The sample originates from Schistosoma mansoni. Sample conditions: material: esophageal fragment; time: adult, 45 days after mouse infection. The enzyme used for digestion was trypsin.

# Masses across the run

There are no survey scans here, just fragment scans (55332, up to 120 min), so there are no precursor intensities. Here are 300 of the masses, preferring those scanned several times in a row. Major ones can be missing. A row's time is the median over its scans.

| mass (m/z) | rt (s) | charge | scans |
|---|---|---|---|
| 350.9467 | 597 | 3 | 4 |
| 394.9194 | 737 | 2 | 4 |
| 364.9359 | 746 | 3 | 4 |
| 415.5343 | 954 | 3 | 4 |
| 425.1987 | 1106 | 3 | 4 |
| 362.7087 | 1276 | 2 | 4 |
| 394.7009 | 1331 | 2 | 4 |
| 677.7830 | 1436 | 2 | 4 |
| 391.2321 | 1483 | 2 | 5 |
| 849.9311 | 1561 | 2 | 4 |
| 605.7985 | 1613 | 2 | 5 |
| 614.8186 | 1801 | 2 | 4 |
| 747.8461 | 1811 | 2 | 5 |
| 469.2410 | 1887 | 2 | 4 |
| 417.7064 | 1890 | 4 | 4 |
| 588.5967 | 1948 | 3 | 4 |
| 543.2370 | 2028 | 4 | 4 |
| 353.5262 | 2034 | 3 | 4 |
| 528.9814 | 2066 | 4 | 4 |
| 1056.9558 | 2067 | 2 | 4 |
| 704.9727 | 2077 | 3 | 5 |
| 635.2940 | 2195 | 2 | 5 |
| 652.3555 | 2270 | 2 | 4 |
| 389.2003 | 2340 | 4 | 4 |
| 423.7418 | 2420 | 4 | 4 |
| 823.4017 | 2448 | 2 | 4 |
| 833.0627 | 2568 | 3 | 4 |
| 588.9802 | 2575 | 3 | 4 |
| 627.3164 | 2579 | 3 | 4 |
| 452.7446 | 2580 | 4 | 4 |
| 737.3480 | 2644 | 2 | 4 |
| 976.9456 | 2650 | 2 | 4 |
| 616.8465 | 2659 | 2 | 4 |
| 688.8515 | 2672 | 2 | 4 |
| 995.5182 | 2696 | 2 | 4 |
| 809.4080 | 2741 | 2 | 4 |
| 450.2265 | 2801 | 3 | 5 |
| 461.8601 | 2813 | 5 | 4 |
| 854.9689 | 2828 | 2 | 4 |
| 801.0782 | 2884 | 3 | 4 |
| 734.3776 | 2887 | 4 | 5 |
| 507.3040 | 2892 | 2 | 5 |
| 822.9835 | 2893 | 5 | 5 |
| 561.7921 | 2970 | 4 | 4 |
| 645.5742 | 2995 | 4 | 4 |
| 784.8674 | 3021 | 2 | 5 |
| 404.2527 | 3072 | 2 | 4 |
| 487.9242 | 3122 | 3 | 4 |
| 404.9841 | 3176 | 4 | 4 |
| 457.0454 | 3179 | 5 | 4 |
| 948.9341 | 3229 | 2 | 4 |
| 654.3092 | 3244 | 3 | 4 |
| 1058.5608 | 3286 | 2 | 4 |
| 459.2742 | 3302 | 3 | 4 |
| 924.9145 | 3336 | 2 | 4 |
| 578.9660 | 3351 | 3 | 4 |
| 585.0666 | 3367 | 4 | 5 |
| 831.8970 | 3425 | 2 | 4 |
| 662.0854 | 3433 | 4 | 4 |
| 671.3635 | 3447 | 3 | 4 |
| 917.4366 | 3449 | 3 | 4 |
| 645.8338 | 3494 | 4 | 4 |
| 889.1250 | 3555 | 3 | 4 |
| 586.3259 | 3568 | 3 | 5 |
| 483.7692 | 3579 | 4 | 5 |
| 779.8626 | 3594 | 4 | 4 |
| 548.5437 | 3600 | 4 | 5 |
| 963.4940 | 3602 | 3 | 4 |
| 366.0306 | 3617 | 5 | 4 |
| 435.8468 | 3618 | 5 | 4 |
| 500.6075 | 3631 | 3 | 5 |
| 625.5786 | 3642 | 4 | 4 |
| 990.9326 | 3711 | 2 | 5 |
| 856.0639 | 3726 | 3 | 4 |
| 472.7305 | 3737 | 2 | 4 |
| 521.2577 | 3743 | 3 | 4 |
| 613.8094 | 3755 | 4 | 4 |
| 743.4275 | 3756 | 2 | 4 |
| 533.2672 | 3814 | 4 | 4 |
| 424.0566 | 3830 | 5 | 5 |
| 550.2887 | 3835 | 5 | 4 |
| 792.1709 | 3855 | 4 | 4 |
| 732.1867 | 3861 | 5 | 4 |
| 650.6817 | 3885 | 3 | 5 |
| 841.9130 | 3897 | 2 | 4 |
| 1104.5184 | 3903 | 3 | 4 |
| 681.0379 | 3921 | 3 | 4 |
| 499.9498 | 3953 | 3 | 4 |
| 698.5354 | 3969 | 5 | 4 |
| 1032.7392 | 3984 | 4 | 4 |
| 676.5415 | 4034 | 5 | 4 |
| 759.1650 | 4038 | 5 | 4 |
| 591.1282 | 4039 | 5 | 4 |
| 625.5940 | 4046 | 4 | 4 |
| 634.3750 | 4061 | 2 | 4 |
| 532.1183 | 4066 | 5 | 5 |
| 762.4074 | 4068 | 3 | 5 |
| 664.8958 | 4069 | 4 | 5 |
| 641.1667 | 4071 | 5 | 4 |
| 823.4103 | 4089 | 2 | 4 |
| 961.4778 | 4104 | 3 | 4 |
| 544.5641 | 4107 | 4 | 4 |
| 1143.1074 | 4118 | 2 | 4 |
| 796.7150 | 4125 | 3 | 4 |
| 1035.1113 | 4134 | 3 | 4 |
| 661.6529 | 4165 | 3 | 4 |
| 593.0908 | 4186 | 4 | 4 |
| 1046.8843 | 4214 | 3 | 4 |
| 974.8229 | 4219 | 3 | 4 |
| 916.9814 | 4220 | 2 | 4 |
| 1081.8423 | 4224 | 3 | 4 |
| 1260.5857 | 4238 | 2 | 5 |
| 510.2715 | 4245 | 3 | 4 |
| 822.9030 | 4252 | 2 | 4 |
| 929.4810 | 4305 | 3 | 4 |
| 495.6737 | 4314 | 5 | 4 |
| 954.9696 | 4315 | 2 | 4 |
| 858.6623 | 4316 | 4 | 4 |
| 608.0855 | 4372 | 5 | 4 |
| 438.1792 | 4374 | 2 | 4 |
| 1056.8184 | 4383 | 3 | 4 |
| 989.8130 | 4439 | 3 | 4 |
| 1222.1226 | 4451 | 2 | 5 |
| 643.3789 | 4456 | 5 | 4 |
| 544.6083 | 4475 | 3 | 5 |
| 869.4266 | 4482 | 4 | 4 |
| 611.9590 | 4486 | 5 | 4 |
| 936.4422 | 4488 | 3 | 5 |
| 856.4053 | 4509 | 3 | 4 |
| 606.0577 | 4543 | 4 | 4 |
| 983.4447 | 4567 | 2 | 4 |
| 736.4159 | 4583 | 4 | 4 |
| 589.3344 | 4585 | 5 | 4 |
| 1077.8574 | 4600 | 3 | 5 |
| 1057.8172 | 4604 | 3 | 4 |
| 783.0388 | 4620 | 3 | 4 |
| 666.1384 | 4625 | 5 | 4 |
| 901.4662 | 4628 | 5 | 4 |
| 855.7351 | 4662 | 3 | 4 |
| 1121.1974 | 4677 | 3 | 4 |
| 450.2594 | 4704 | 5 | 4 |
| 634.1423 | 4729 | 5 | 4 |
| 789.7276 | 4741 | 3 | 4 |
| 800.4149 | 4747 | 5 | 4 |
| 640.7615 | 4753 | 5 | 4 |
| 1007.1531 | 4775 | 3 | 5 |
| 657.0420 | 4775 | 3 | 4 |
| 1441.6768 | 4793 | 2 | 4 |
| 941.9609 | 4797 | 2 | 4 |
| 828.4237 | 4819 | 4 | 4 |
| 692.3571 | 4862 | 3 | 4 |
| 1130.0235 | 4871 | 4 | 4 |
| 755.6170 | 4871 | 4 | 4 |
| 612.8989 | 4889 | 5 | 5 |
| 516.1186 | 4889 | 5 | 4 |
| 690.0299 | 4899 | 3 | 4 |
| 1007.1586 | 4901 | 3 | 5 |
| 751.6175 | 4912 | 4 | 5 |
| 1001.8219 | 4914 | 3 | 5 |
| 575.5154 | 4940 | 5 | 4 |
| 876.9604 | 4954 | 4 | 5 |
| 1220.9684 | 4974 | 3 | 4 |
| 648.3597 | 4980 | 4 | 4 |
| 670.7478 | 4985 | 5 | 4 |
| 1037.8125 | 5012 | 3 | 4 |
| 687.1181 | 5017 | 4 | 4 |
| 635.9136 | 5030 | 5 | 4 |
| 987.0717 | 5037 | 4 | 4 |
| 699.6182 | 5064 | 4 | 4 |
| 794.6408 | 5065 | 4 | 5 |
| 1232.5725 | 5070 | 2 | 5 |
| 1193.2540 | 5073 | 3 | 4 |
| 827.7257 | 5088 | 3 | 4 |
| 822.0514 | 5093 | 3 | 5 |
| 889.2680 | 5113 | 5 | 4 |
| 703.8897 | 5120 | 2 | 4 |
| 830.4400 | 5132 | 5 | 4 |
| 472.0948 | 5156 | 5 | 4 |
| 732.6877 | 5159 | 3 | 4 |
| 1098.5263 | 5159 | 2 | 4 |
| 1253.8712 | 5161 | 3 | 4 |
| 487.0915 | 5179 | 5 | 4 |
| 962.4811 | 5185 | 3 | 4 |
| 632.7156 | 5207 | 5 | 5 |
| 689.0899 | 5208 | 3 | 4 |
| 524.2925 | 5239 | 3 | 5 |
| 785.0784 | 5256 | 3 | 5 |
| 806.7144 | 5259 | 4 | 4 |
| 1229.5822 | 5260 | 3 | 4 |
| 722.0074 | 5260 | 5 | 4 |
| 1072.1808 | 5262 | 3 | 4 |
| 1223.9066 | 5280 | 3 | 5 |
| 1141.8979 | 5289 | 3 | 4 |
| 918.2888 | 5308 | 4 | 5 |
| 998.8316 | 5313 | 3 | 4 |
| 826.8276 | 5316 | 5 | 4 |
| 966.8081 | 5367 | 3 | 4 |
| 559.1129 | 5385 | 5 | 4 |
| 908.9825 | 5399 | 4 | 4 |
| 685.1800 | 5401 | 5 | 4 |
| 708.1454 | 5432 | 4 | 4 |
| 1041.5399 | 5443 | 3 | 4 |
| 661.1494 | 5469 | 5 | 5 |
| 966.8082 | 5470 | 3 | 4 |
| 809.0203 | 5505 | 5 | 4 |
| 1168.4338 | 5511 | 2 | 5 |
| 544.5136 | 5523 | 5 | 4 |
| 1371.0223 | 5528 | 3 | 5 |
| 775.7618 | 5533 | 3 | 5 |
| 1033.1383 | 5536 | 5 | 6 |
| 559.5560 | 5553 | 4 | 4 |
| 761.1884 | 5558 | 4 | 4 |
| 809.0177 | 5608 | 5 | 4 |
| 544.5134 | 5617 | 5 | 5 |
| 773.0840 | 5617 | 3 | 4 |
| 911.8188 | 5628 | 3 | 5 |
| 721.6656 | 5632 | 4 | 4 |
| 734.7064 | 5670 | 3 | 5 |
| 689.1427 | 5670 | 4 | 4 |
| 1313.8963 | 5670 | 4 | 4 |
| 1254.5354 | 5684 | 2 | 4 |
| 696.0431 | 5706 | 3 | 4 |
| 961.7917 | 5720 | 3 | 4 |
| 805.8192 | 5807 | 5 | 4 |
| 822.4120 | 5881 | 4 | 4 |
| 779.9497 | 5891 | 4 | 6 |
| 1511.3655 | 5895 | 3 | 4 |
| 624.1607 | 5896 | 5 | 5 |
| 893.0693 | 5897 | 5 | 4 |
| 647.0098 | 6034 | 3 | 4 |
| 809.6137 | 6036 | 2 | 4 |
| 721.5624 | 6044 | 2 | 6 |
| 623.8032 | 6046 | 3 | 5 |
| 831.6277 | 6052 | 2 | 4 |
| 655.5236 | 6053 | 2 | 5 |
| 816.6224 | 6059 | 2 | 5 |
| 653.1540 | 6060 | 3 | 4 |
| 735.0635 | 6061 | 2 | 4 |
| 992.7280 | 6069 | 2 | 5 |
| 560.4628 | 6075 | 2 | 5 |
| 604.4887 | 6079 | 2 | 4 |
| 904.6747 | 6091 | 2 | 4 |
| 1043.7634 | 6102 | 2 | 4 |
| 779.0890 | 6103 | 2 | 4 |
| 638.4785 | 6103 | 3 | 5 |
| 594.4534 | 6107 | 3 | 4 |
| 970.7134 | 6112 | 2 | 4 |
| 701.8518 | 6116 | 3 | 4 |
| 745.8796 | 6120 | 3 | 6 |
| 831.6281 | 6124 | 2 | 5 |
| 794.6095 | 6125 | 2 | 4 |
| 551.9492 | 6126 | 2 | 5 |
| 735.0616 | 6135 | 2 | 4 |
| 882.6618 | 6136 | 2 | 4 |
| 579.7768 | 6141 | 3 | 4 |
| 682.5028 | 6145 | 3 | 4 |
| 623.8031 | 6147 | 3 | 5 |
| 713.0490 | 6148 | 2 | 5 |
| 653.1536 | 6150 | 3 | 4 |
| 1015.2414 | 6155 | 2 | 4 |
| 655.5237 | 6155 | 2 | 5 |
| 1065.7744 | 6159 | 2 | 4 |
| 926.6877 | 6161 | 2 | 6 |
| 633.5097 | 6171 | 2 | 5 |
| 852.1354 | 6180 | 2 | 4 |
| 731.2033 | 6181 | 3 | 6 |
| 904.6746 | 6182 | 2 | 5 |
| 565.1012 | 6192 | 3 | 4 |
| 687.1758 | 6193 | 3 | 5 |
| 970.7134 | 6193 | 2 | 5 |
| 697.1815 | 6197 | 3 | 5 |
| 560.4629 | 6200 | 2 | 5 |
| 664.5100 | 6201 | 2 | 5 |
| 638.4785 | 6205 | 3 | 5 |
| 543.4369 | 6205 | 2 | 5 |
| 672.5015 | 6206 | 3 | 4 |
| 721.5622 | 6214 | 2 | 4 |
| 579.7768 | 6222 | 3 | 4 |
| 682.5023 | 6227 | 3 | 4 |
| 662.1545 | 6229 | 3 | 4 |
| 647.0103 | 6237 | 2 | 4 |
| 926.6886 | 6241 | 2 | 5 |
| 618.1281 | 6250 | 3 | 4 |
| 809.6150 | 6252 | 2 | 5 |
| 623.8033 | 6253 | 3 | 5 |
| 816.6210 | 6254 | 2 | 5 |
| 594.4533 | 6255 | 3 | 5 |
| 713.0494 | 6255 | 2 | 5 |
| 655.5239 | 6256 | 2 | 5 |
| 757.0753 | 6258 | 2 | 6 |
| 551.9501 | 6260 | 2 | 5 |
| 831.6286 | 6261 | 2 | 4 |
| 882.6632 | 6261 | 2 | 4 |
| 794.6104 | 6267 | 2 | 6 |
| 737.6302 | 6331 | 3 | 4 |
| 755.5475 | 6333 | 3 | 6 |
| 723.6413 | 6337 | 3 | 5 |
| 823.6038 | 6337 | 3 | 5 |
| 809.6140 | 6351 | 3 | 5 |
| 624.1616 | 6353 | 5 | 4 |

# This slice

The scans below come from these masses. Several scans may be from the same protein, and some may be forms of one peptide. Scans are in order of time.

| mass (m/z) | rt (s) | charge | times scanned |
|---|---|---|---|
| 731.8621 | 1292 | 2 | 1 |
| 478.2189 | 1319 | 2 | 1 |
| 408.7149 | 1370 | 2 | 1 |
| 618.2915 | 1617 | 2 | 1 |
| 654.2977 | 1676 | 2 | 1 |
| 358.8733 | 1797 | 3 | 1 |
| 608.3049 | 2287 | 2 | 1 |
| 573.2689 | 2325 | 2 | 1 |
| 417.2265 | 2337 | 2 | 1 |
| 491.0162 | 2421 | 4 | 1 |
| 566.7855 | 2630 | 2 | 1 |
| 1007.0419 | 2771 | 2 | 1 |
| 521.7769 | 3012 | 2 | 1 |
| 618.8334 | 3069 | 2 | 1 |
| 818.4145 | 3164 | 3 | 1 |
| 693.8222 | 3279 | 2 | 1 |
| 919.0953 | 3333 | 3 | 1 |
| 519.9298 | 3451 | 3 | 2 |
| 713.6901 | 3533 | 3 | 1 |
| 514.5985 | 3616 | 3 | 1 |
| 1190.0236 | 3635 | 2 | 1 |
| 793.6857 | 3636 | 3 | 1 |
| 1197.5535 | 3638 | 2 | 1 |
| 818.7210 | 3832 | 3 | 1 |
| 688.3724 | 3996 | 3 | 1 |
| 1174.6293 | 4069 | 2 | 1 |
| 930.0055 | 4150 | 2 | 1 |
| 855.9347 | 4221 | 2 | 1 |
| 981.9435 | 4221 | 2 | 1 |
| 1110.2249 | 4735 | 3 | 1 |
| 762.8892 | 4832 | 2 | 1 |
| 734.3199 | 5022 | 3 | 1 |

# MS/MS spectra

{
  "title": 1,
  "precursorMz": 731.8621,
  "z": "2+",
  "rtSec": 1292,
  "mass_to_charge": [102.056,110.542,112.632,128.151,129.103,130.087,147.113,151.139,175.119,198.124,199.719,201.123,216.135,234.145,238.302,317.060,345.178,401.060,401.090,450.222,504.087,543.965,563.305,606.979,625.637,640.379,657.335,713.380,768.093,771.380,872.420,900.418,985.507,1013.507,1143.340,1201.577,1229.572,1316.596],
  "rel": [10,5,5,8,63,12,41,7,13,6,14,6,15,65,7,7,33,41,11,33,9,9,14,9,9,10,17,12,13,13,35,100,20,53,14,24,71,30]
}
Peptide: ARDTVNNELSESK
Chance of being right: 99%
Next best: none
Protein: Putative prefoldin subunit (G4VL14)
Assigned peaks:
m/z 102.056: E immonium
m/z 129.103: y1-18
m/z 130.087: y1-17
m/z 147.113: y1
m/z 201.123: TV internal
m/z 216.135: y2-18
m/z 234.145: y2
m/z 345.178: y3-18
m/z 450.222: y4
m/z 563.305: y5
m/z 657.335: b6
m/z 771.380: b7
m/z 872.420: a8
m/z 900.418: b8
m/z 985.507: a9
m/z 1013.507: b9
m/z 1201.577: a11
m/z 1229.572: b11
m/z 1316.596: b12

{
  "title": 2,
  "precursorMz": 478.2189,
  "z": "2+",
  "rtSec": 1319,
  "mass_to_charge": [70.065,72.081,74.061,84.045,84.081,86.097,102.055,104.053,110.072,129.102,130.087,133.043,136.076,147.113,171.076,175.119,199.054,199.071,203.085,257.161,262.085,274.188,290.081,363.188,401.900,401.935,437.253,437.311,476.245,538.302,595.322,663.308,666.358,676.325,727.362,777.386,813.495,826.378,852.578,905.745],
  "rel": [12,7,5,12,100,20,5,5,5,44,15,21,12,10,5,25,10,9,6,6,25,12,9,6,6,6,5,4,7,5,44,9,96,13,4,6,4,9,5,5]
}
Peptide: C[+57.0215]EAGTYVR
Chance of being right: 99%
Next best: none
Protein: PUA domain-containing protein (A0A5K4EFY9)
Assigned peaks:
m/z 72.081: V immonium
m/z 74.061: T immonium
m/z 84.045: E-18 immonium
m/z 102.055: E immonium
m/z 133.043: a1
m/z 136.076: Y immonium
m/z 175.119: y1
m/z 257.161: y2-17
m/z 262.085: a2
m/z 274.188: y2
m/z 290.081: b2
m/z 437.253: y3
m/z 538.302: y4
m/z 595.322: y5
m/z 666.358: y6
m/z 777.386: y7-18

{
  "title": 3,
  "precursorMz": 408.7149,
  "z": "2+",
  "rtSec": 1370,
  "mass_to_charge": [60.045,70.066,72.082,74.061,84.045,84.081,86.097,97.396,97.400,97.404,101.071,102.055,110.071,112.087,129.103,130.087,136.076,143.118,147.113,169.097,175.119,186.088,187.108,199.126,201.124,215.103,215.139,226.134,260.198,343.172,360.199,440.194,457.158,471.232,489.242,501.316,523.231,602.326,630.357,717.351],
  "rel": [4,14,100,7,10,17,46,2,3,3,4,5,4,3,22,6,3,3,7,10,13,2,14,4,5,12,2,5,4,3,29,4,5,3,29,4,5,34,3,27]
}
Peptide: VDLEGQR
Chance of being right: 99%
Next best: none
Protein: Putative rab5 (A0A3Q0KES8)
Assigned peaks:
m/z 72.082: V immonium
m/z 84.045: E-18 immonium
m/z 86.097: L/I immonium
m/z 101.071: Q immonium
m/z 102.055: E immonium
m/z 112.087: R-17 immonium
m/z 175.119: y1
m/z 186.088: GQ internal
m/z 187.108: a2
m/z 215.103: b2
m/z 343.172: y3-17
m/z 360.199: y3
m/z 471.232: y4-18
m/z 489.242: y4
m/z 602.326: y5
m/z 717.351: y6

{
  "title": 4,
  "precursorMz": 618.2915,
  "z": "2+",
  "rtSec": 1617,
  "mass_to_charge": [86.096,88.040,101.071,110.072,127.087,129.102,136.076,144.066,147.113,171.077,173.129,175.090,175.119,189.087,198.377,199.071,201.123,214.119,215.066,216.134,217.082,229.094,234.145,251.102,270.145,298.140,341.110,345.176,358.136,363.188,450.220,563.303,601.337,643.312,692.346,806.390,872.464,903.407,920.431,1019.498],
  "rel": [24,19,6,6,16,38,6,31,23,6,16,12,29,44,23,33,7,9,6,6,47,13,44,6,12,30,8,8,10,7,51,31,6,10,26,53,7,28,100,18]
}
Compared with scan 1, the neutral mass is about 227.14 Da lighter. Shared peaks include that scan's y1, y2, y4 and y5.
Peptide: DTVNNELSESK
Chance of being right: 99%
Next best: none
Protein: Putative prefoldin subunit (G4VL14)
Assigned peaks:
m/z 86.096: L/I immonium
m/z 88.040: a1
m/z 129.102: y1-18
m/z 147.113: y1
m/z 173.129: TV-28 internal
m/z 189.087: a2
m/z 199.071: b2-18
m/z 201.123: TV internal
m/z 214.119: VN internal
m/z 216.134: y2-18
m/z 217.082: b2
m/z 229.094: NN internal
m/z 234.145: y2
m/z 298.140: b3-18
m/z 345.176: y3-18
m/z 358.136: NNE internal
m/z 363.188: y3
m/z 450.220: y4
m/z 563.303: y5
m/z 692.346: y6
m/z 806.390: y7
m/z 903.407: y8-17
m/z 920.431: y8
m/z 1019.498: y9

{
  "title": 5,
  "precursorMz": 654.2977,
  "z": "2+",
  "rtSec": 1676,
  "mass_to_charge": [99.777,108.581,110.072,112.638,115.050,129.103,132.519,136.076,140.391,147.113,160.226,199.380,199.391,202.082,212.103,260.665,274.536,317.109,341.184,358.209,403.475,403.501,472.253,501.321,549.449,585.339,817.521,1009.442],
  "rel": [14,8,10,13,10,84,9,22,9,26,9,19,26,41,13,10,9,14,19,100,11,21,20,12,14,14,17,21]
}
Peptide: SNDNYELNPNK
Chance of being right: 99%
Next best: none
Protein: Neuroendocrine protein 7B2 (A0A3Q0KHK1)
Assigned peaks:
m/z 129.103: y1-18
m/z 136.076: Y immonium
m/z 147.113: y1
m/z 202.082: b2
m/z 212.103: NP internal
m/z 317.109: b3
m/z 341.184: y3-17
m/z 358.209: y3
m/z 472.253: y4
m/z 585.339: y5

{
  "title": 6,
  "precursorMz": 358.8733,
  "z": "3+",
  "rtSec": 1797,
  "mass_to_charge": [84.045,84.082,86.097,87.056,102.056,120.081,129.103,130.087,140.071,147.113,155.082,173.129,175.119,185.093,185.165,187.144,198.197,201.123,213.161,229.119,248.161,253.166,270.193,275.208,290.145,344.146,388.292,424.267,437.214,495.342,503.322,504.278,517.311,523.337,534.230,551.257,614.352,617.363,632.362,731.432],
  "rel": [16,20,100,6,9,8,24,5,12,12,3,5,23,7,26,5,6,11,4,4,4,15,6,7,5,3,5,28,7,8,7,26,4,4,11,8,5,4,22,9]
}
Peptide: ETLVEDIKK
Chance of being right: 98%
Next best: none
Protein: Putative prefoldin subunit (G4VL14)
Assigned peaks:
m/z 84.045: E-18 immonium
m/z 84.082: K-17 immonium
m/z 86.097: L/I immonium
m/z 102.056: a1
m/z 129.103: y1-18
m/z 130.087: y1-17
m/z 147.113: y1
m/z 275.208: y2
m/z 344.146: VED internal
m/z 388.292: y3
m/z 503.322: y4
m/z 614.352: y5-18
m/z 632.362: y5
m/z 731.432: y6

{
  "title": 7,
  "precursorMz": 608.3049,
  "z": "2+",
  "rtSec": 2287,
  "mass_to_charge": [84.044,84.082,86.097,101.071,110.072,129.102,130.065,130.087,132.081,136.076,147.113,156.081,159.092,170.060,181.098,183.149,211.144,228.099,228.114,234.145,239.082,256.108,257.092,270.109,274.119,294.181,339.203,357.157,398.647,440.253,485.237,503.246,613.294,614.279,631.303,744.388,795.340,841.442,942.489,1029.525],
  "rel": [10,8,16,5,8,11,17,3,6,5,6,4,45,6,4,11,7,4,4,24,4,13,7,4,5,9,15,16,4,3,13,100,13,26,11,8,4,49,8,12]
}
Peptide: WSTPIQPGDSK
Chance of being right: 99%
Next best: none
Protein: Secreted phosphoprotein 1 (A0A5K4FAZ4)
Assigned peaks:
m/z 84.044: Q-17 immonium
m/z 84.082: K-17 immonium
m/z 86.097: L/I immonium
m/z 101.071: Q immonium
m/z 129.102: y1-18
m/z 130.087: y1-17
m/z 147.113: y1
m/z 159.092: W immonium
m/z 183.149: PI-28 internal
m/z 211.144: PI internal
m/z 234.145: y2
m/z 256.108: b2-18
m/z 270.109: PGD internal
m/z 274.119: b2
m/z 339.203: PIQ internal
m/z 357.157: b3-18
m/z 440.253: TPIQ internal
m/z 485.237: y5-18
m/z 503.246: y5
m/z 613.294: y6-18
m/z 614.279: y6-17
m/z 631.303: y6
m/z 744.388: y7
m/z 841.442: y8
m/z 942.489: y9
m/z 1029.525: y10

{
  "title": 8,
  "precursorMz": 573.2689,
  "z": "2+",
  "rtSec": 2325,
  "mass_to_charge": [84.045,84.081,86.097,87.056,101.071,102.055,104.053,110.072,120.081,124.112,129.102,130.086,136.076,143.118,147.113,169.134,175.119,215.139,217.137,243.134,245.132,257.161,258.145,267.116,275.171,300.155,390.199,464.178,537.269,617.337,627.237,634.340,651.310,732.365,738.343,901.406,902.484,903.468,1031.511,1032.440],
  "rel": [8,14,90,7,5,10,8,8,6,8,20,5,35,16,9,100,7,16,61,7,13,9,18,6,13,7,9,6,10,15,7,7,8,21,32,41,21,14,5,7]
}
Peptide: LMYSNFDQK
Chance of being right: 99%
Next best: none
Protein: Neuroendocrine protein 7B2 (A0A3Q0KHK1)
Assigned peaks:
m/z 84.045: Q-17 immonium
m/z 84.081: K-17 immonium
m/z 86.097: L/I immonium
m/z 87.056: N immonium
m/z 101.071: Q immonium
m/z 104.053: M immonium
m/z 120.081: F immonium
m/z 129.102: y1-18
m/z 130.086: y1-17
m/z 136.076: Y immonium
m/z 147.113: y1
m/z 217.137: a2
m/z 245.132: b2
m/z 257.161: y2-18
m/z 258.145: y2-17
m/z 275.171: y2
m/z 390.199: y3
m/z 464.178: SNFD internal
m/z 537.269: y4
m/z 651.310: y5
m/z 738.343: y6
m/z 901.406: y7
m/z 1032.440: y8

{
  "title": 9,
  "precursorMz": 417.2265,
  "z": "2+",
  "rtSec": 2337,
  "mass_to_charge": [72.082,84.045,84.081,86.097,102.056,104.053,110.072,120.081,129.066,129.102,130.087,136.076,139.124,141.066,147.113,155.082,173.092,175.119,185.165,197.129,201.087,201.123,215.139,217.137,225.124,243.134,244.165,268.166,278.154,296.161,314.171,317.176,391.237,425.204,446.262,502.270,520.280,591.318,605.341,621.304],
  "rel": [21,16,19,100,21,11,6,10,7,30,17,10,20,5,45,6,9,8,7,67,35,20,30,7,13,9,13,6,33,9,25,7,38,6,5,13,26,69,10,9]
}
Peptide: ELAELMK
Chance of being right: 99%
Next best: none
Protein: E2 ubiquitin-conjugating enzyme (A0A3Q0KIF4)
Assigned peaks:
m/z 84.045: E-18 immonium
m/z 84.081: K-17 immonium
m/z 86.097: L/I immonium
m/z 102.056: a1
m/z 104.053: M immonium
m/z 129.102: y1-18
m/z 130.087: y1-17
m/z 147.113: y1
m/z 173.092: AE-28 internal
m/z 201.087: AE internal
m/z 215.139: a2
m/z 225.124: b2-18
m/z 243.134: b2
m/z 278.154: y2
m/z 296.161: y5^2
m/z 314.171: b3
m/z 391.237: y3
m/z 425.204: b4-18
m/z 502.270: y4-18
m/z 520.280: y4
m/z 591.318: y5

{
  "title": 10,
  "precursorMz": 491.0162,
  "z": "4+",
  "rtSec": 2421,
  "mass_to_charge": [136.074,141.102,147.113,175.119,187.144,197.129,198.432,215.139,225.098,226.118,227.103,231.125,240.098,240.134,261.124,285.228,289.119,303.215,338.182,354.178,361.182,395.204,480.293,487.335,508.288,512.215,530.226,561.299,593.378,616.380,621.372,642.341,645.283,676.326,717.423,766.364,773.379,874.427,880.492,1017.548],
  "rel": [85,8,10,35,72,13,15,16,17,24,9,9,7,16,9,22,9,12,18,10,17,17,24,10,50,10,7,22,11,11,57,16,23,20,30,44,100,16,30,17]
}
Peptide: GISHIIPQQLTPDEERK
Chance of being right: 99%
Next best: none
Protein: Putative l-lactate dehydrogenase (G4VRF8)
Assigned peaks:
m/z 147.113: y1
m/z 240.134: b3-18
m/z 303.215: y2
m/z 338.182: ISH internal
m/z 354.178: PQQ internal
m/z 395.204: b4
m/z 480.293: a5
m/z 508.288: b5
m/z 561.299: y4
m/z 593.378: a6
m/z 621.372: b6
m/z 676.326: y5
m/z 773.379: y6
m/z 874.427: y7

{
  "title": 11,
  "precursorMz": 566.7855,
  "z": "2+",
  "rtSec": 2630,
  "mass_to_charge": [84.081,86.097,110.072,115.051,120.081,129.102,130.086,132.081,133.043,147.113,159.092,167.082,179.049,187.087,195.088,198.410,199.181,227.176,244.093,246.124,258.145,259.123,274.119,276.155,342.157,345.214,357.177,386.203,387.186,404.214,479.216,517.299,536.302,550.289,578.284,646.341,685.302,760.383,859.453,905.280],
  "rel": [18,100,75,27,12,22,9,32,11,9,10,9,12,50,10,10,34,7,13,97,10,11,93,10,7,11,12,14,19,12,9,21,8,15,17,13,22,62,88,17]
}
Peptide: SWVNELQEK
Chance of being right: 99%
Next best: none
Protein: Putative rab5 (A0A3Q0KES8)
Assigned peaks:
m/z 84.081: K-17 immonium
m/z 86.097: L/I immonium
m/z 129.102: y1-18
m/z 130.086: y1-17
m/z 147.113: y1
m/z 159.092: W immonium
m/z 244.093: NE internal
m/z 246.124: a2
m/z 258.145: y2-18
m/z 274.119: b2
m/z 276.155: y2
m/z 357.177: NEL internal
m/z 386.203: y3-18
m/z 387.186: y3-17
m/z 404.214: y3
m/z 517.299: y4
m/z 646.341: y5
m/z 760.383: y6
m/z 859.453: y7
Likely interfering peptide: HGFHVHEFGDTTNGC[+57.0215]TSAGAHFNPTK, charge 5, m/z 566.05; its peaks: b2 195.088, b3 342.157, y3 345.214, b4 479.216, b5 578.284

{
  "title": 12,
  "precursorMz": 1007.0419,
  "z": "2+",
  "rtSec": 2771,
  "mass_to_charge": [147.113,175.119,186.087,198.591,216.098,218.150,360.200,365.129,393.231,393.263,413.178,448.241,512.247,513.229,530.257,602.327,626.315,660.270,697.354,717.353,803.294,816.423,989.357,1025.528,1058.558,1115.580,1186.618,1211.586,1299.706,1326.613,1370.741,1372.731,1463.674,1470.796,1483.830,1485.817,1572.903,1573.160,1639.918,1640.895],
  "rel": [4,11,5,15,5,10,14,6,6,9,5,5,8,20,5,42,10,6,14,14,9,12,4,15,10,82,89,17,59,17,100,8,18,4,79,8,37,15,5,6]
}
Relative to scan 3, the neutral mass is about 1196.65 Da heavier. The peaks in common include scan 3's y1, y3, y5 and y6.
Peptide: ANTSGVIALAGNKVDLEGQR
Chance of being right: 99%
Next best: none
Protein: Putative rab5 (A0A3Q0KES8)
Assigned peaks:
m/z 175.119: y1
m/z 186.087: b2
m/z 216.098: NT internal
m/z 360.200: y3
m/z 413.178: b5-18
m/z 512.247: b6-18
m/z 513.229: b6-17
m/z 530.257: b6
m/z 602.327: y5
m/z 626.315: b7-17
m/z 697.354: b8-17
m/z 717.353: y6
m/z 816.423: y7
m/z 1058.558: y9
m/z 1115.580: y10
m/z 1186.618: y11
m/z 1299.706: y12
m/z 1370.741: y13
m/z 1483.830: y14
m/z 1639.918: y16

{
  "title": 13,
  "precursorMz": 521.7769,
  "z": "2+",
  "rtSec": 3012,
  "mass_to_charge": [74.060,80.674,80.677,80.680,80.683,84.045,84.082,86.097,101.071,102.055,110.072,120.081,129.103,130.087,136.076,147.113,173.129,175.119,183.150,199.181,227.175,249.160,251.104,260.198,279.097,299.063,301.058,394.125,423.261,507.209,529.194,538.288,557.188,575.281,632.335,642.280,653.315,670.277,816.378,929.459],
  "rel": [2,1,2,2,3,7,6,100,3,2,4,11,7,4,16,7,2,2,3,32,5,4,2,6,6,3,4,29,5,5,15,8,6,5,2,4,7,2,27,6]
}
Peptide: LLYDDYIK
Chance of being right: 99%
Next best: none
Protein: Neuroendocrine protein 7B2 (A0A3Q0KHK1)
Assigned peaks:
m/z 84.082: K-17 immonium
m/z 86.097: L/I immonium
m/z 129.103: y1-18
m/z 130.087: y1-17
m/z 136.076: Y immonium
m/z 147.113: y1
m/z 199.181: a2
m/z 227.175: b2
m/z 251.104: YD-28 internal
m/z 260.198: y2
m/z 279.097: YD internal
m/z 394.125: YDD internal
m/z 423.261: y3
m/z 507.209: LYDD internal
m/z 538.288: y4
m/z 557.188: YDDY internal
m/z 653.315: y5
m/z 816.378: y6
m/z 929.459: y7

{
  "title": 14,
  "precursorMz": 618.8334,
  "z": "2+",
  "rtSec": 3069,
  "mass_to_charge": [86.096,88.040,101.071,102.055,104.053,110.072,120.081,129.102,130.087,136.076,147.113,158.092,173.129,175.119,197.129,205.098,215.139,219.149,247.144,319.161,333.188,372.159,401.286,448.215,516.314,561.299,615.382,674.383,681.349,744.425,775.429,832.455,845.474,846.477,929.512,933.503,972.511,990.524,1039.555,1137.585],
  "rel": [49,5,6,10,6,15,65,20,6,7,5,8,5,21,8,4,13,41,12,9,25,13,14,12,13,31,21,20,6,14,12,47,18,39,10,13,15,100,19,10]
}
Peptide: VFGTGTILDSAR
Chance of being right: 99%
Next best: none
Protein: Putative l-lactate dehydrogenase (G4VRF8)
Assigned peaks:
m/z 86.096: L/I immonium
m/z 88.040: D immonium
m/z 120.081: F immonium
m/z 158.092: y1-17
m/z 175.119: y1
m/z 197.129: TI-18 internal
m/z 205.098: FG internal
m/z 215.139: TI internal
m/z 219.149: a2
m/z 247.144: b2
m/z 333.188: y3
m/z 448.215: y4
m/z 561.299: y5
m/z 674.383: y6
m/z 775.429: y7
m/z 832.455: y8
m/z 933.503: y9
m/z 972.511: y10-18
m/z 990.524: y10
m/z 1137.585: y11

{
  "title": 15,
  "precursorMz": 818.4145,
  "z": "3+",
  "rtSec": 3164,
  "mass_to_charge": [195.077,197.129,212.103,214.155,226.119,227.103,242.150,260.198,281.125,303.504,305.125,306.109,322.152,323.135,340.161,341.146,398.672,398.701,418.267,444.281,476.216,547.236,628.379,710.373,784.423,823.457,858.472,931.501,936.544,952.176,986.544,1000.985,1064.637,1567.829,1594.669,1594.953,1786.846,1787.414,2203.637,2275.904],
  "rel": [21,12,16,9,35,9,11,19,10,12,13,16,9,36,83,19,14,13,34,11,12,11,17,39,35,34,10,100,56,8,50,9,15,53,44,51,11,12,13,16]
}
Peptide: NPQIGSSSDPENYKLIYESAIK
Chance of being right: 90%
Next best: none
Protein: Putative l-lactate dehydrogenase (G4VRF8)
Assigned peaks:
m/z 195.077: b2-17
m/z 212.103: b2
m/z 214.155: QI-28 internal
m/z 226.119: PQ internal
m/z 227.103: PE internal
m/z 242.150: QI internal
m/z 260.198: y2
m/z 322.152: b3-18
m/z 323.135: b3-17
m/z 340.161: b3
m/z 341.146: PEN internal
m/z 418.267: y4
m/z 710.373: y6
m/z 784.423: y13^2
m/z 823.457: y7
m/z 936.544: y8
m/z 1000.985: y18^2
m/z 1064.637: y9
m/z 1567.829: y13

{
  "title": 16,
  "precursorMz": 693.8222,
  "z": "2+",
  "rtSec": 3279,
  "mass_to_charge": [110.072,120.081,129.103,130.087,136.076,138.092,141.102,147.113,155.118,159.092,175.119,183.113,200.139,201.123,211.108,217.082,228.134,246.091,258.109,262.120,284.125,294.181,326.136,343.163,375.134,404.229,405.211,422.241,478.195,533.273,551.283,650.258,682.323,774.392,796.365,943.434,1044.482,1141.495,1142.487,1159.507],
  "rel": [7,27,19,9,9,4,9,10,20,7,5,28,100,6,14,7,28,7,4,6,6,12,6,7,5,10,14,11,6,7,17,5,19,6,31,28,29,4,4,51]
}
Peptide: NLDTFNMEQFK
Chance of being right: 99%
Next best: none
Protein: Secreted phosphoprotein 1 (A0A5K4FAZ4)
Assigned peaks:
m/z 120.081: F immonium
m/z 129.103: y1-18
m/z 130.087: y1-17
m/z 147.113: y1
m/z 200.139: a2
m/z 211.108: b2-17
m/z 217.082: DT internal
m/z 228.134: b2
m/z 246.091: NM internal
m/z 258.109: EQ internal
m/z 262.120: FN internal
m/z 294.181: y2
m/z 326.136: b3-17
m/z 343.163: b3
m/z 375.134: NME internal
m/z 404.229: y3-18
m/z 405.211: y3-17
m/z 422.241: y3
m/z 478.195: DTFN internal
m/z 533.273: y4-18
m/z 551.283: y4
m/z 682.323: y5
m/z 796.365: y6
m/z 943.434: y7
m/z 1044.482: y8
m/z 1141.495: y9-18
m/z 1142.487: y9-17
m/z 1159.507: y9

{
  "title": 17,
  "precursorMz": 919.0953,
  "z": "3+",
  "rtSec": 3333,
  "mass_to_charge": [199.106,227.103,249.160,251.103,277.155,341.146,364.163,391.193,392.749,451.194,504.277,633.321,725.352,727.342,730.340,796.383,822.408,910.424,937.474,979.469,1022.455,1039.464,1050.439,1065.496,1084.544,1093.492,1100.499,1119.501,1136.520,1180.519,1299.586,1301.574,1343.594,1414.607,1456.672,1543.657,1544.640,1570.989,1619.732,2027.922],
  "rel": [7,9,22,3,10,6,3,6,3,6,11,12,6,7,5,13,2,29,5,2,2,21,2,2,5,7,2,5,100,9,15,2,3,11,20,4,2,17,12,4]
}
Peptide: LYSPEHPIFQEDYPENYEITDR
Chance of being right: 90%
Next best: none
Protein: Neuroendocrine protein 7B2 (A0A3Q0KHK1)
Assigned peaks:
m/z 199.106: PE-28 internal
m/z 227.103: PE internal
m/z 249.160: a2
m/z 251.103: YS internal
m/z 277.155: b2
m/z 341.146: PEN internal
m/z 364.163: PEH internal
m/z 391.193: y3
m/z 451.194: SPEH internal
m/z 504.277: y4
m/z 633.321: y5
m/z 727.342: b6
m/z 730.340: PIFQED internal
m/z 796.383: y6
m/z 910.424: y7
m/z 937.474: b8
m/z 1039.464: y8
m/z 1084.544: b9
m/z 1119.501: y9-17
m/z 1136.520: y9
m/z 1299.586: y10
m/z 1414.607: y11
m/z 1456.672: b12
m/z 1543.657: y12
m/z 1619.732: b13

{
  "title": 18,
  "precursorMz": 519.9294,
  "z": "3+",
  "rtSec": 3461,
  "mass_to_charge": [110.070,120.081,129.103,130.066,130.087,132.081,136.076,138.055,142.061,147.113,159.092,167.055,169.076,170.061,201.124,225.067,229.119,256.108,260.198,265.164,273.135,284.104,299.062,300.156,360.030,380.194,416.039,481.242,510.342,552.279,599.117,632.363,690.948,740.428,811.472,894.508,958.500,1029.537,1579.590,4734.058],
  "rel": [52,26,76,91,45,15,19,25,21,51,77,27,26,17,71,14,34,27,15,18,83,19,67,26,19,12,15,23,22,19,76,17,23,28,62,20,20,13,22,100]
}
Peptide: NWDLAM[+15.9949]ATEHLIK
Chance of being right: 98%
Next best: none
Protein: E2 ubiquitin-conjugating enzyme (A0A3Q0KIF4)
Assigned peaks:
m/z 110.070: H immonium
m/z 129.103: y1-18
m/z 130.087: y1-17
m/z 147.113: y1
m/z 159.092: W immonium
m/z 260.198: y2
m/z 273.135: a2
m/z 284.104: b2-17
m/z 300.156: DLA internal
m/z 380.194: EHL internal
m/z 481.242: TEHL internal
m/z 510.342: y4
m/z 740.428: y6
m/z 811.472: y7
m/z 894.508: y8-64
m/z 958.500: y8
m/z 1029.537: y9

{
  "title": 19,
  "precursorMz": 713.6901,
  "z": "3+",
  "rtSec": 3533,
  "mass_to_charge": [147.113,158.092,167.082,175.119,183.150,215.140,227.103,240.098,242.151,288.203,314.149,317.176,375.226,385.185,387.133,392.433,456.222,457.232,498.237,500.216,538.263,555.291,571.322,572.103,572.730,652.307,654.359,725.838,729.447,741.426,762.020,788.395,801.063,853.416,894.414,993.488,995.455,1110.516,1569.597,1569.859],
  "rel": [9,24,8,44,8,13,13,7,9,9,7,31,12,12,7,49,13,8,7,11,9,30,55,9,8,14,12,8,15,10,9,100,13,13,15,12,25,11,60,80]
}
Peptide: [+57.0215]-GAQAAVVVYDITNQNSFER
Chance of being right: 70%
Next best: none
Protein: Putative rab5 (A0A3Q0KES8), if the peptide is right
Assigned peaks:
m/z 158.092: a2
m/z 175.119: y1
m/z 242.151: AAV internal
m/z 314.149: b3
m/z 385.185: b4
m/z 456.222: b5
m/z 498.237: y8^2
m/z 538.263: y4
m/z 555.291: b6
m/z 652.307: y5
m/z 654.359: b7
m/z 894.414: y7
m/z 995.455: y8

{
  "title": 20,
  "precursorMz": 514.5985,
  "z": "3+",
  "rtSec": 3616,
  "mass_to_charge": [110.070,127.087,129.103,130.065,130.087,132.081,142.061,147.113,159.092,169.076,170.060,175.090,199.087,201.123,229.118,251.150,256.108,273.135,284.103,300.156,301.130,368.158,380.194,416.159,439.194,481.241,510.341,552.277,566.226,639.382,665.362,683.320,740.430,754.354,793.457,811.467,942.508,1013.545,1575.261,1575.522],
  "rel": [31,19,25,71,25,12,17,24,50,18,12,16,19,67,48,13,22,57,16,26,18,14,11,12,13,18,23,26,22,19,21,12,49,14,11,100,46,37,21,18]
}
Relative to scan 18, the neutral mass is about 15.99 Da lighter. Shared peaks include scan 18's y1, y4, y6 and y7. Moved by the same mass: scan 18's y8 to 942.508, y9 to 1013.545.
Peptide: NWDLAMATEHLIK
Chance of being right: 99%
Next best: none
Protein: E2 ubiquitin-conjugating enzyme (A0A3Q0KIF4)
Assigned peaks:
m/z 110.070: H immonium
m/z 129.103: y1-18
m/z 130.087: y1-17
m/z 147.113: y1
m/z 159.092: W immonium
m/z 201.123: DL-28 internal
m/z 229.118: DL internal
m/z 251.150: HL internal
m/z 273.135: a2
m/z 284.103: b2-17
m/z 300.156: DLA internal
m/z 301.130: b2
m/z 368.158: TEH internal
m/z 380.194: EHL internal
m/z 416.159: b3
m/z 439.194: ATEH internal
m/z 481.241: TEHL internal
m/z 510.341: y4
m/z 639.382: y5
m/z 740.430: y6
m/z 793.457: y7-18
m/z 811.467: y7
m/z 942.508: y8
m/z 1013.545: y9

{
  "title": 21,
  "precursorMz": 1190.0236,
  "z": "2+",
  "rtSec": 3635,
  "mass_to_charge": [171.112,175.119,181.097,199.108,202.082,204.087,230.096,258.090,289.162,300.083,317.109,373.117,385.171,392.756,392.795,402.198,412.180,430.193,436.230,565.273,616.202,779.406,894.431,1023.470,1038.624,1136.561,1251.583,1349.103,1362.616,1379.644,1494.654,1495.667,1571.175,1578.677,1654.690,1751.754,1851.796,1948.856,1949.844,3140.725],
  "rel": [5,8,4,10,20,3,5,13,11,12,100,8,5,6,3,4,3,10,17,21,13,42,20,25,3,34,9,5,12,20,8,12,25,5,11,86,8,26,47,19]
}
Peptide: SNDLPTPC[+57.0215]DQDIEDTIEFNR
Chance of being right: 99%
Next best: none
Protein: Neuroendocrine protein 7B2 (A0A3Q0KHK1)
Assigned peaks:
m/z 171.112: PT-28 internal
m/z 175.119: y1
m/z 181.097: PT-18 internal
m/z 199.108: PT internal
m/z 202.082: b2
m/z 230.096: PC[+57.0215]-28 internal
m/z 258.090: PC[+57.0215] internal
m/z 289.162: y2
m/z 300.083: b3-17
m/z 317.109: b3
m/z 373.117: PC[+57.0215]D internal
m/z 402.198: a4
m/z 412.180: b4-18
m/z 430.193: b4
m/z 436.230: y3
m/z 565.273: y4
m/z 616.202: PC[+57.0215]DQD internal
m/z 779.406: y6
m/z 894.431: y7
m/z 1023.470: y8
m/z 1136.561: y9
m/z 1251.583: y10
m/z 1362.616: y11-17
m/z 1379.644: y11
m/z 1654.690: y13
m/z 1751.754: y14
m/z 1949.844: y16

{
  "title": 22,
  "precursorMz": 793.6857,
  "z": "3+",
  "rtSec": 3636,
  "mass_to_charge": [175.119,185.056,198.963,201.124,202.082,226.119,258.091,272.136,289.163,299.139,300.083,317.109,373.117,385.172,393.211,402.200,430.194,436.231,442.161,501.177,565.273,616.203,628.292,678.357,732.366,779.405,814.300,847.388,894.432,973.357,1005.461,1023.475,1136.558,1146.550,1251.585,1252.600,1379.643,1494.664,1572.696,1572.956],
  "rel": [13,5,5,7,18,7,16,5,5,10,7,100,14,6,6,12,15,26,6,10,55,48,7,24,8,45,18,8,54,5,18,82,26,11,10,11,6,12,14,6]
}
The same neutral mass as scan 21, at another charge and at about the same time. Recurring here: scan 21's y3, y4, y6, y7, y8, y9, y10 and y11.
Peptide: SNDLPTPC[+57.0215]DQDIEDTIEFNR
Chance of being right: 99%
Next best: none
Protein: Neuroendocrine protein 7B2 (A0A3Q0KHK1)
Assigned peaks:
m/z 175.119: y1
m/z 185.056: b2-17
m/z 202.082: b2
m/z 258.091: PC[+57.0215] internal
m/z 272.136: y2-17
m/z 289.163: y2
m/z 300.083: b3-17
m/z 317.109: b3
m/z 373.117: PC[+57.0215]D internal
m/z 402.200: a4
m/z 430.194: b4
m/z 436.231: y3
m/z 501.177: PC[+57.0215]DQ internal
m/z 565.273: y4
m/z 616.203: PC[+57.0215]DQD internal
m/z 628.292: b6
m/z 678.357: y5
m/z 779.405: y6
m/z 894.432: y7
m/z 1005.461: y8-18
m/z 1023.475: y8
m/z 1136.558: y9
m/z 1251.585: y10
m/z 1252.600: y10 13C
m/z 1379.643: y11
m/z 1494.664: y12

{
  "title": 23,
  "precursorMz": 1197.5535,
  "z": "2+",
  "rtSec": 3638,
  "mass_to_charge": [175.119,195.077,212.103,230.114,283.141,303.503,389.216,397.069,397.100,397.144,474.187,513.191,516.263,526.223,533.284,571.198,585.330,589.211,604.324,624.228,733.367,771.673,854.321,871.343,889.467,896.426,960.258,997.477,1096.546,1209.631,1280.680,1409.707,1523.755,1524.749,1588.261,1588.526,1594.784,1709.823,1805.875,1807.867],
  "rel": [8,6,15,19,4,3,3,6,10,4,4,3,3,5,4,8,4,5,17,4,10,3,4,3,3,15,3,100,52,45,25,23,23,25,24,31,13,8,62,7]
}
Peptide: TQEDDPNANEALVTYEANMIR
Chance of being right: 99%
Next best: none
Protein: Eukaryotic translation initiation factor 3 subunit H (A0A3Q0KV84)
Assigned peaks:
m/z 175.119: y1
m/z 212.103: b2-18
m/z 230.114: b2
m/z 283.141: PNA internal
m/z 474.187: b4
m/z 516.263: y4-17
m/z 526.223: PNANE internal
m/z 533.284: y4
m/z 571.198: b5-18
m/z 589.211: b5
m/z 604.324: y5
m/z 733.367: y6
m/z 854.321: b8-17
m/z 871.343: b8
m/z 896.426: y7
m/z 997.477: y8
m/z 1096.546: y9
m/z 1209.631: y10
m/z 1409.707: y12
m/z 1523.755: y13
m/z 1524.749: y13 13C
m/z 1594.784: y14
m/z 1805.875: y16

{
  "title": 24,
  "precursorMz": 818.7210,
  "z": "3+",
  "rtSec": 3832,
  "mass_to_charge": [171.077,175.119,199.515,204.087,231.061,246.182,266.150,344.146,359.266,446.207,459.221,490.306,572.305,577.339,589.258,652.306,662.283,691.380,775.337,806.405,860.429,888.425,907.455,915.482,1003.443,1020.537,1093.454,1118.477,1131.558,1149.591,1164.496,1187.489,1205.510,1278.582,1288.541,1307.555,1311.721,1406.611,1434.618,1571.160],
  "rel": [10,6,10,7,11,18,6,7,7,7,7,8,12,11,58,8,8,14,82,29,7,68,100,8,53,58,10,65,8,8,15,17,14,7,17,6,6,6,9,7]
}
Peptide: DRTTDWLDDSTQLTDNSMIVK
Chance of being right: 99%
Next best: none
Protein: Secreted phosphoprotein 1 (A0A5K4FAZ4)
Assigned peaks:
m/z 231.061: DD internal
m/z 246.182: y2
m/z 344.146: LDD internal
m/z 359.266: y3
m/z 446.207: NSMI internal
m/z 490.306: y4
m/z 577.339: y5
m/z 589.258: b5
m/z 691.380: y6
m/z 775.337: b6
m/z 806.405: y7
m/z 860.429: a7
m/z 888.425: b7
m/z 907.455: y8
m/z 1003.443: b8
m/z 1020.537: y9
m/z 1118.477: b9
m/z 1187.489: b10-18
m/z 1205.510: b10
m/z 1288.541: b11-18
m/z 1406.611: a12
m/z 1434.618: b12

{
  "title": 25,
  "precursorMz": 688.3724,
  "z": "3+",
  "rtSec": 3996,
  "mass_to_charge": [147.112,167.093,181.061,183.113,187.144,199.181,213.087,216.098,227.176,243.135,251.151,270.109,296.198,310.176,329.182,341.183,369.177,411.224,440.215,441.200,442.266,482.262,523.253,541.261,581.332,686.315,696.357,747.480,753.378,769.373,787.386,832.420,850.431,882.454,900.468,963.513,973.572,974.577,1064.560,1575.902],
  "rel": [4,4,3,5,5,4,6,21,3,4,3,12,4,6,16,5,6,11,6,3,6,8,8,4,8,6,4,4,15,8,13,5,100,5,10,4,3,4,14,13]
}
Peptide: SQLIESELVTLPGDVATYK
Chance of being right: 99%
Next best: none
Protein: Putative prefoldin subunit (G4VL14)
Assigned peaks:
m/z 147.112: y1
m/z 199.181: LI-28 internal
m/z 216.098: b2
m/z 227.176: LI internal
m/z 243.135: IE internal
m/z 270.109: PGD internal
m/z 310.176: y2
m/z 329.182: b3
m/z 369.177: PGDV internal
m/z 411.224: y3
m/z 440.215: PGDVA internal
m/z 442.266: b4
m/z 482.262: y4
m/z 541.261: PGDVAT internal
m/z 581.332: y5
m/z 696.357: y6
m/z 753.378: y7
m/z 769.373: b7-18
m/z 787.386: b7
m/z 832.420: y8-18
m/z 850.431: y8
m/z 882.454: b8-18
m/z 900.468: b8
m/z 963.513: y9
m/z 1064.560: y10

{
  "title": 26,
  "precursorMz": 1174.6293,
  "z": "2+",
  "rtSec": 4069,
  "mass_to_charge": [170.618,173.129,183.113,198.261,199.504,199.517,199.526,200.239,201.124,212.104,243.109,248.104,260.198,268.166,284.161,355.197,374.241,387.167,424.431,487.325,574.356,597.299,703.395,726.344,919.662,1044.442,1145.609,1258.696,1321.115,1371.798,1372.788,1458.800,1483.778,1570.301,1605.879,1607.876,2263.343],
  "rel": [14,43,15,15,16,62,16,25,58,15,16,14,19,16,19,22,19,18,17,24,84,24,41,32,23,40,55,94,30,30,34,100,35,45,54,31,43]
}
Peptide: TVTANQQFSILNSQIESLNIK
Chance of being right: 99%
Next best: none
Protein: Putative prefoldin subunit (G4VL14)
Assigned peaks:
m/z 173.129: a2
m/z 183.113: b2-18
m/z 201.124: b2
m/z 243.109: NQ internal
m/z 260.198: y2
m/z 284.161: b3-18
m/z 355.197: b4-18
m/z 374.241: y3
m/z 487.325: y4
m/z 574.356: y5
m/z 597.299: b6-18
m/z 703.395: y6
m/z 726.344: b7-17
m/z 1145.609: y10
m/z 1258.696: y11
m/z 1371.798: y12
m/z 1458.800: y13
m/z 1605.879: y14

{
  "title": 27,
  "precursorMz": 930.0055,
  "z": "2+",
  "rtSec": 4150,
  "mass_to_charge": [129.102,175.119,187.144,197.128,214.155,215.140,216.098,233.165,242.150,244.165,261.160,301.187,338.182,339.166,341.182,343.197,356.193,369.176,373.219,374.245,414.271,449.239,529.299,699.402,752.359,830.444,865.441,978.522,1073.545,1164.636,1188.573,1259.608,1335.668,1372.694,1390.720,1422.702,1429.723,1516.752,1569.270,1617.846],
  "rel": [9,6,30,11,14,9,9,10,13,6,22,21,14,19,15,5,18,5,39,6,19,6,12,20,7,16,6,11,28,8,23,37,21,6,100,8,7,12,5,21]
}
Peptide: QINLPESVLLTYDPTR
Chance of being right: 90%
Next best: none
Protein: Eukaryotic translation initiation factor 3 subunit H (A0A3Q0KV84)
Assigned peaks:
m/z 175.119: y1
m/z 187.144: LT-28 internal
m/z 197.128: LT-18 internal
m/z 214.155: a2
m/z 215.140: LT internal
m/z 242.150: b2
m/z 338.182: b3-18
m/z 339.166: b3-17
m/z 356.193: b3
m/z 373.219: y3
m/z 752.359: y6
m/z 865.441: y7
m/z 978.522: y8
m/z 1164.636: y10
m/z 1390.720: y12
m/z 1617.846: y14

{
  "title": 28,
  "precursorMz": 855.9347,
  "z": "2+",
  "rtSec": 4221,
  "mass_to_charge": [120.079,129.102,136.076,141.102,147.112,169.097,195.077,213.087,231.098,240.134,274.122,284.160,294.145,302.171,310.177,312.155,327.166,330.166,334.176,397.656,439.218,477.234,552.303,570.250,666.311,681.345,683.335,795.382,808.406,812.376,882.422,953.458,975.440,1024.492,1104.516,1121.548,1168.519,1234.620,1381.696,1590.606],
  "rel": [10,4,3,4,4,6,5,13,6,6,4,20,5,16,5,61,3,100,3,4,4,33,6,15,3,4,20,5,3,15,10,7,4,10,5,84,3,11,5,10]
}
Peptide: [+42.0106]-TSVFLPAASNEIEYK
Chance of being right: 99%
Next best: none
Protein: Putative l-lactate dehydrogenase (G4VRF8)
Assigned peaks:
m/z 120.079: F immonium
m/z 129.102: y1-18
m/z 136.076: Y immonium
m/z 141.102: PA-28 internal
m/z 147.112: y1
m/z 169.097: PA internal
m/z 213.087: b2-18
m/z 231.098: b2
m/z 240.134: PAA internal
m/z 302.171: a3
m/z 310.177: y2
m/z 312.155: b3-18
m/z 327.166: PAAS internal
m/z 330.166: b3
m/z 334.176: SVF internal
m/z 439.218: y3
m/z 477.234: b4
m/z 552.303: y4
m/z 570.250: PAASNE internal
m/z 681.345: y5
m/z 795.382: y6
m/z 882.422: y7
m/z 953.458: y8
m/z 1024.492: y9
m/z 1104.516: y10-17
m/z 1121.548: y10
m/z 1234.620: y11
m/z 1381.696: y12

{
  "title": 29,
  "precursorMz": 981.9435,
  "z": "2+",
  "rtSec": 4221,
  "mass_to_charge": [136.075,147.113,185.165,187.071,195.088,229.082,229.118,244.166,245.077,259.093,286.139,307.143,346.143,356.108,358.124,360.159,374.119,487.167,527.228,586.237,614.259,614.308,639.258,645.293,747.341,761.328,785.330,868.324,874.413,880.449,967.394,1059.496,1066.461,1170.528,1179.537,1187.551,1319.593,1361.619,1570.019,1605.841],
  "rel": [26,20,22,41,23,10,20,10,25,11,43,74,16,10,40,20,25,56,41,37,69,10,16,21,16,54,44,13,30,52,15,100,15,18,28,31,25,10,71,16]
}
Peptide: GEVMDLMQGQLFSGYC[+57.0215]K
Chance of being right: 99%
Next best: none
Protein: Putative l-lactate dehydrogenase (G4VRF8)
Assigned peaks:
m/z 136.075: Y immonium
m/z 147.113: y1
m/z 187.071: b2
m/z 229.118: EV internal
m/z 286.139: b3
m/z 307.143: y2
m/z 346.143: VMD internal
m/z 360.159: EVM internal
m/z 527.228: y4
m/z 614.259: y5
m/z 645.293: b6
m/z 761.328: y6
m/z 874.413: y7
m/z 1059.496: y9
m/z 1170.528: y10-17
m/z 1187.551: y10

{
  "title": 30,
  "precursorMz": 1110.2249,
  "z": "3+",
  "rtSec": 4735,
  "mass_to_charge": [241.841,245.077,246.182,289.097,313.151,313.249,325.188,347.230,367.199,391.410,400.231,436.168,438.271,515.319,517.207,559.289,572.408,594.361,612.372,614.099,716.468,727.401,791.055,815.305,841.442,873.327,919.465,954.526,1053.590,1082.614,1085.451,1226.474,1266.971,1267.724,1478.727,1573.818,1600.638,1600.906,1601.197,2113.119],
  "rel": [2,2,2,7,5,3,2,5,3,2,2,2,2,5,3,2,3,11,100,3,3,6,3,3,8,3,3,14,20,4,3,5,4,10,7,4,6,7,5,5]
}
Peptide: C[+57.0215]QFSEYQEATIGAAYLTQTIVLNDPPATVK
Chance of being right: 90%
Next best: none
Protein: Putative rab5 (A0A3Q0KES8)
Assigned peaks:
m/z 246.182: y2
m/z 289.097: b2
m/z 347.230: y3
m/z 367.199: PPAT internal
m/z 436.168: b3
m/z 515.319: y5
m/z 594.361: y6-18
m/z 612.372: y6
m/z 727.401: y7
m/z 815.305: b6
m/z 841.442: y8
m/z 954.526: y9
m/z 1053.590: y10
m/z 1226.474: b10-18
m/z 1267.724: y12

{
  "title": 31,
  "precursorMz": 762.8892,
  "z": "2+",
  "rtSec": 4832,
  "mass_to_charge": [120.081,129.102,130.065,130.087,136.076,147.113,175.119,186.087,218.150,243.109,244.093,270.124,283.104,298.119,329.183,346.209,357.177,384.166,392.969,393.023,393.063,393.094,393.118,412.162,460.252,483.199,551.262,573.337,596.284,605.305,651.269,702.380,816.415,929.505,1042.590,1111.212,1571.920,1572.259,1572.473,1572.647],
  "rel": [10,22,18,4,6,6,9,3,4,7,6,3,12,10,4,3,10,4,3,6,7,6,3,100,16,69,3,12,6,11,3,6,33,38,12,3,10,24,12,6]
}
Peptide: [-17.0265]-QWNALLNEINQAK
Chance of being right: 90%
Next best: none
Protein: Neuroendocrine protein 7B2 (A0A3Q0KHK1)
Assigned peaks:
m/z 129.102: y1-18
m/z 130.087: y1-17
m/z 147.113: y1
m/z 186.087: NA internal
m/z 218.150: y2
m/z 243.109: NQ internal
m/z 244.093: NE internal
m/z 270.124: a2
m/z 298.119: b2
m/z 329.183: y3-17
m/z 346.209: y3
m/z 357.177: LNE internal
m/z 384.166: a3
m/z 412.162: b3
m/z 460.252: y4
m/z 483.199: b4
m/z 573.337: y5
m/z 596.284: b5
m/z 702.380: y6
m/z 816.415: y7
m/z 929.505: y8
m/z 1042.590: y9

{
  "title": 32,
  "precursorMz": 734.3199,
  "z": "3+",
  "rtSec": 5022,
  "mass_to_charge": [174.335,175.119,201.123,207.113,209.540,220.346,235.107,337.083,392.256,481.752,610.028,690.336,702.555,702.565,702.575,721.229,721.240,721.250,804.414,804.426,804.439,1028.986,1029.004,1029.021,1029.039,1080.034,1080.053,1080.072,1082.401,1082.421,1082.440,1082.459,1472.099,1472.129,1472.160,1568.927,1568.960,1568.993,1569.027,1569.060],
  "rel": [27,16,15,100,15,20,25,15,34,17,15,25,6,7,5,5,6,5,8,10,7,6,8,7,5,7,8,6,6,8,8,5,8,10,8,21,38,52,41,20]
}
Peptide: SFFSNNQPC[+57.0215]C[+57.0215]DNNERRR
Chance of being right: 55%
Next best: none
Protein: Transmembrane protein (A0A5K4FCI9), if the peptide is right
Assigned peaks:
m/z 175.119: y1
m/z 207.113: a2
m/z 235.107: b2
m/z 1082.440: b9

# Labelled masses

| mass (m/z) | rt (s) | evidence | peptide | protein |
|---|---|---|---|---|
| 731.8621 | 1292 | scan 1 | ARDTVNNELSESK | Putative prefoldin subunit (G4VL14) |
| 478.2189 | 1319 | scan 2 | C[+57.0215]EAGTYVR | PUA domain-containing protein (A0A5K4EFY9) |
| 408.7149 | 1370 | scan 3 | VDLEGQR | Putative rab5 (A0A3Q0KES8) |
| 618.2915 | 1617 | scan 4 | DTVNNELSESK | Putative prefoldin subunit (G4VL14) |
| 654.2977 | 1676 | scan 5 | SNDNYELNPNK | Neuroendocrine protein 7B2 (A0A3Q0KHK1) |
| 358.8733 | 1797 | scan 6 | ETLVEDIKK | Putative prefoldin subunit (G4VL14) |
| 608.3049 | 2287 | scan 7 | WSTPIQPGDSK | Secreted phosphoprotein 1 (A0A5K4FAZ4) |
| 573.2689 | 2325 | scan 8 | LMYSNFDQK | Neuroendocrine protein 7B2 (A0A3Q0KHK1) |
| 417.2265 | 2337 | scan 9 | ELAELMK | E2 ubiquitin-conjugating enzyme (A0A3Q0KIF4) |
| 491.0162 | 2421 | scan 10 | GISHIIPQQLTPDEERK | Putative l-lactate dehydrogenase (G4VRF8) |
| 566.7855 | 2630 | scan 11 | SWVNELQEK | Putative rab5 (A0A3Q0KES8) |
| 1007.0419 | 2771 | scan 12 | ANTSGVIALAGNKVDLEGQR | Putative rab5 (A0A3Q0KES8) |
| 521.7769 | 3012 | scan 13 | LLYDDYIK | Neuroendocrine protein 7B2 (A0A3Q0KHK1) |
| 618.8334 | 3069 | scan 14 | VFGTGTILDSAR | Putative l-lactate dehydrogenase (G4VRF8) |
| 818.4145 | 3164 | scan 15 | NPQIGSSSDPENYKLIYESAIK | Putative l-lactate dehydrogenase (G4VRF8) |
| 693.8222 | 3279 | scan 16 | NLDTFNMEQFK | Secreted phosphoprotein 1 (A0A5K4FAZ4) |
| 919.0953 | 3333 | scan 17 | LYSPEHPIFQEDYPENYEITDR | Neuroendocrine protein 7B2 (A0A3Q0KHK1) |
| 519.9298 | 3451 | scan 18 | NWDLAM[+15.9949]ATEHLIK | E2 ubiquitin-conjugating enzyme (A0A3Q0KIF4) |
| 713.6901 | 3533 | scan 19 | [+57.0215]-GAQAAVVVYDITNQNSFER (uncertain) | Putative rab5 (A0A3Q0KES8), if the peptide is right |
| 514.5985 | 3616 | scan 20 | NWDLAMATEHLIK | E2 ubiquitin-conjugating enzyme (A0A3Q0KIF4) |
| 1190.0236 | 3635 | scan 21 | SNDLPTPC[+57.0215]DQDIEDTIEFNR | Neuroendocrine protein 7B2 (A0A3Q0KHK1) |
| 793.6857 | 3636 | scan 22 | SNDLPTPC[+57.0215]DQDIEDTIEFNR | Neuroendocrine protein 7B2 (A0A3Q0KHK1) |
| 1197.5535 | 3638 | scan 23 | TQEDDPNANEALVTYEANMIR | Eukaryotic translation initiation factor 3 subunit H (A0A3Q0KV84) |
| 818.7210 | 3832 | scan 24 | DRTTDWLDDSTQLTDNSMIVK | Secreted phosphoprotein 1 (A0A5K4FAZ4) |
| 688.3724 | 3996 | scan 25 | SQLIESELVTLPGDVATYK | Putative prefoldin subunit (G4VL14) |
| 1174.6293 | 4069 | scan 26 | TVTANQQFSILNSQIESLNIK | Putative prefoldin subunit (G4VL14) |
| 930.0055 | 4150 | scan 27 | QINLPESVLLTYDPTR | Eukaryotic translation initiation factor 3 subunit H (A0A3Q0KV84) |
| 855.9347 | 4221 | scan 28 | [+42.0106]-TSVFLPAASNEIEYK | Putative l-lactate dehydrogenase (G4VRF8) |
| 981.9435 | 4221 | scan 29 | GEVMDLMQGQLFSGYC[+57.0215]K | Putative l-lactate dehydrogenase (G4VRF8) |
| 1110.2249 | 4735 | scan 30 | C[+57.0215]QFSEYQEATIGAAYLTQTIVLNDPPATVK | Putative rab5 (A0A3Q0KES8) |
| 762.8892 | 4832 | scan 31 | [-17.0265]-QWNALLNEINQAK | Neuroendocrine protein 7B2 (A0A3Q0KHK1) |
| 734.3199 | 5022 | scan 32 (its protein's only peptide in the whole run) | SFFSNNQPC[+57.0215]C[+57.0215]DNNERRR (uncertain) | Transmembrane protein (A0A5K4FCI9), if the peptide is right (rests on one peptide) |

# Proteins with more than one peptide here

- Scans 1, 4, 6, 25 and 26: 5 peptides of Putative prefoldin subunit (G4VL14). These scans cover residues 17-37, 41-59, 71-79 and 94-106 of its 118 residues.
- Scans 3, 11, 12 and 30: 4 peptides of Putative rab5 (A0A3Q0KES8). These scans cover residues 29-58 and 101-129 of its 198 residues. Scan 19 may belong here too.
- Scans 5, 8, 13, 17, 21, 22 and 31: 6 peptides of Neuroendocrine protein 7B2 (A0A3Q0KHK1). These scans cover residues 43-50, 62-96, 110-129 and 222-241 of its 342 residues.
- Scans 7, 16 and 24: 3 peptides of Secreted phosphoprotein 1 (A0A5K4FAZ4). These scans cover residues 139-159, 167-177 and 184-194 of its 231 residues.
- Scans 9, 18 and 20: 2 peptides of E2 ubiquitin-conjugating enzyme (A0A3Q0KIF4). These scans cover residues 44-50 and 219-231 of its 231 residues.
- Scans 10, 14, 15, 28 and 29: 5 peptides of Putative l-lactate dehydrogenase (G4VRF8). These scans cover residues 2-16, 56-72, 153-164, 210-231 and 294-310 of its 327 residues.
- Scans 23 and 27: 2 peptides of Eukaryotic translation initiation factor 3 subunit H (A0A3Q0KV84). These scans cover residues 63-83 and 119-134 of its 351 residues.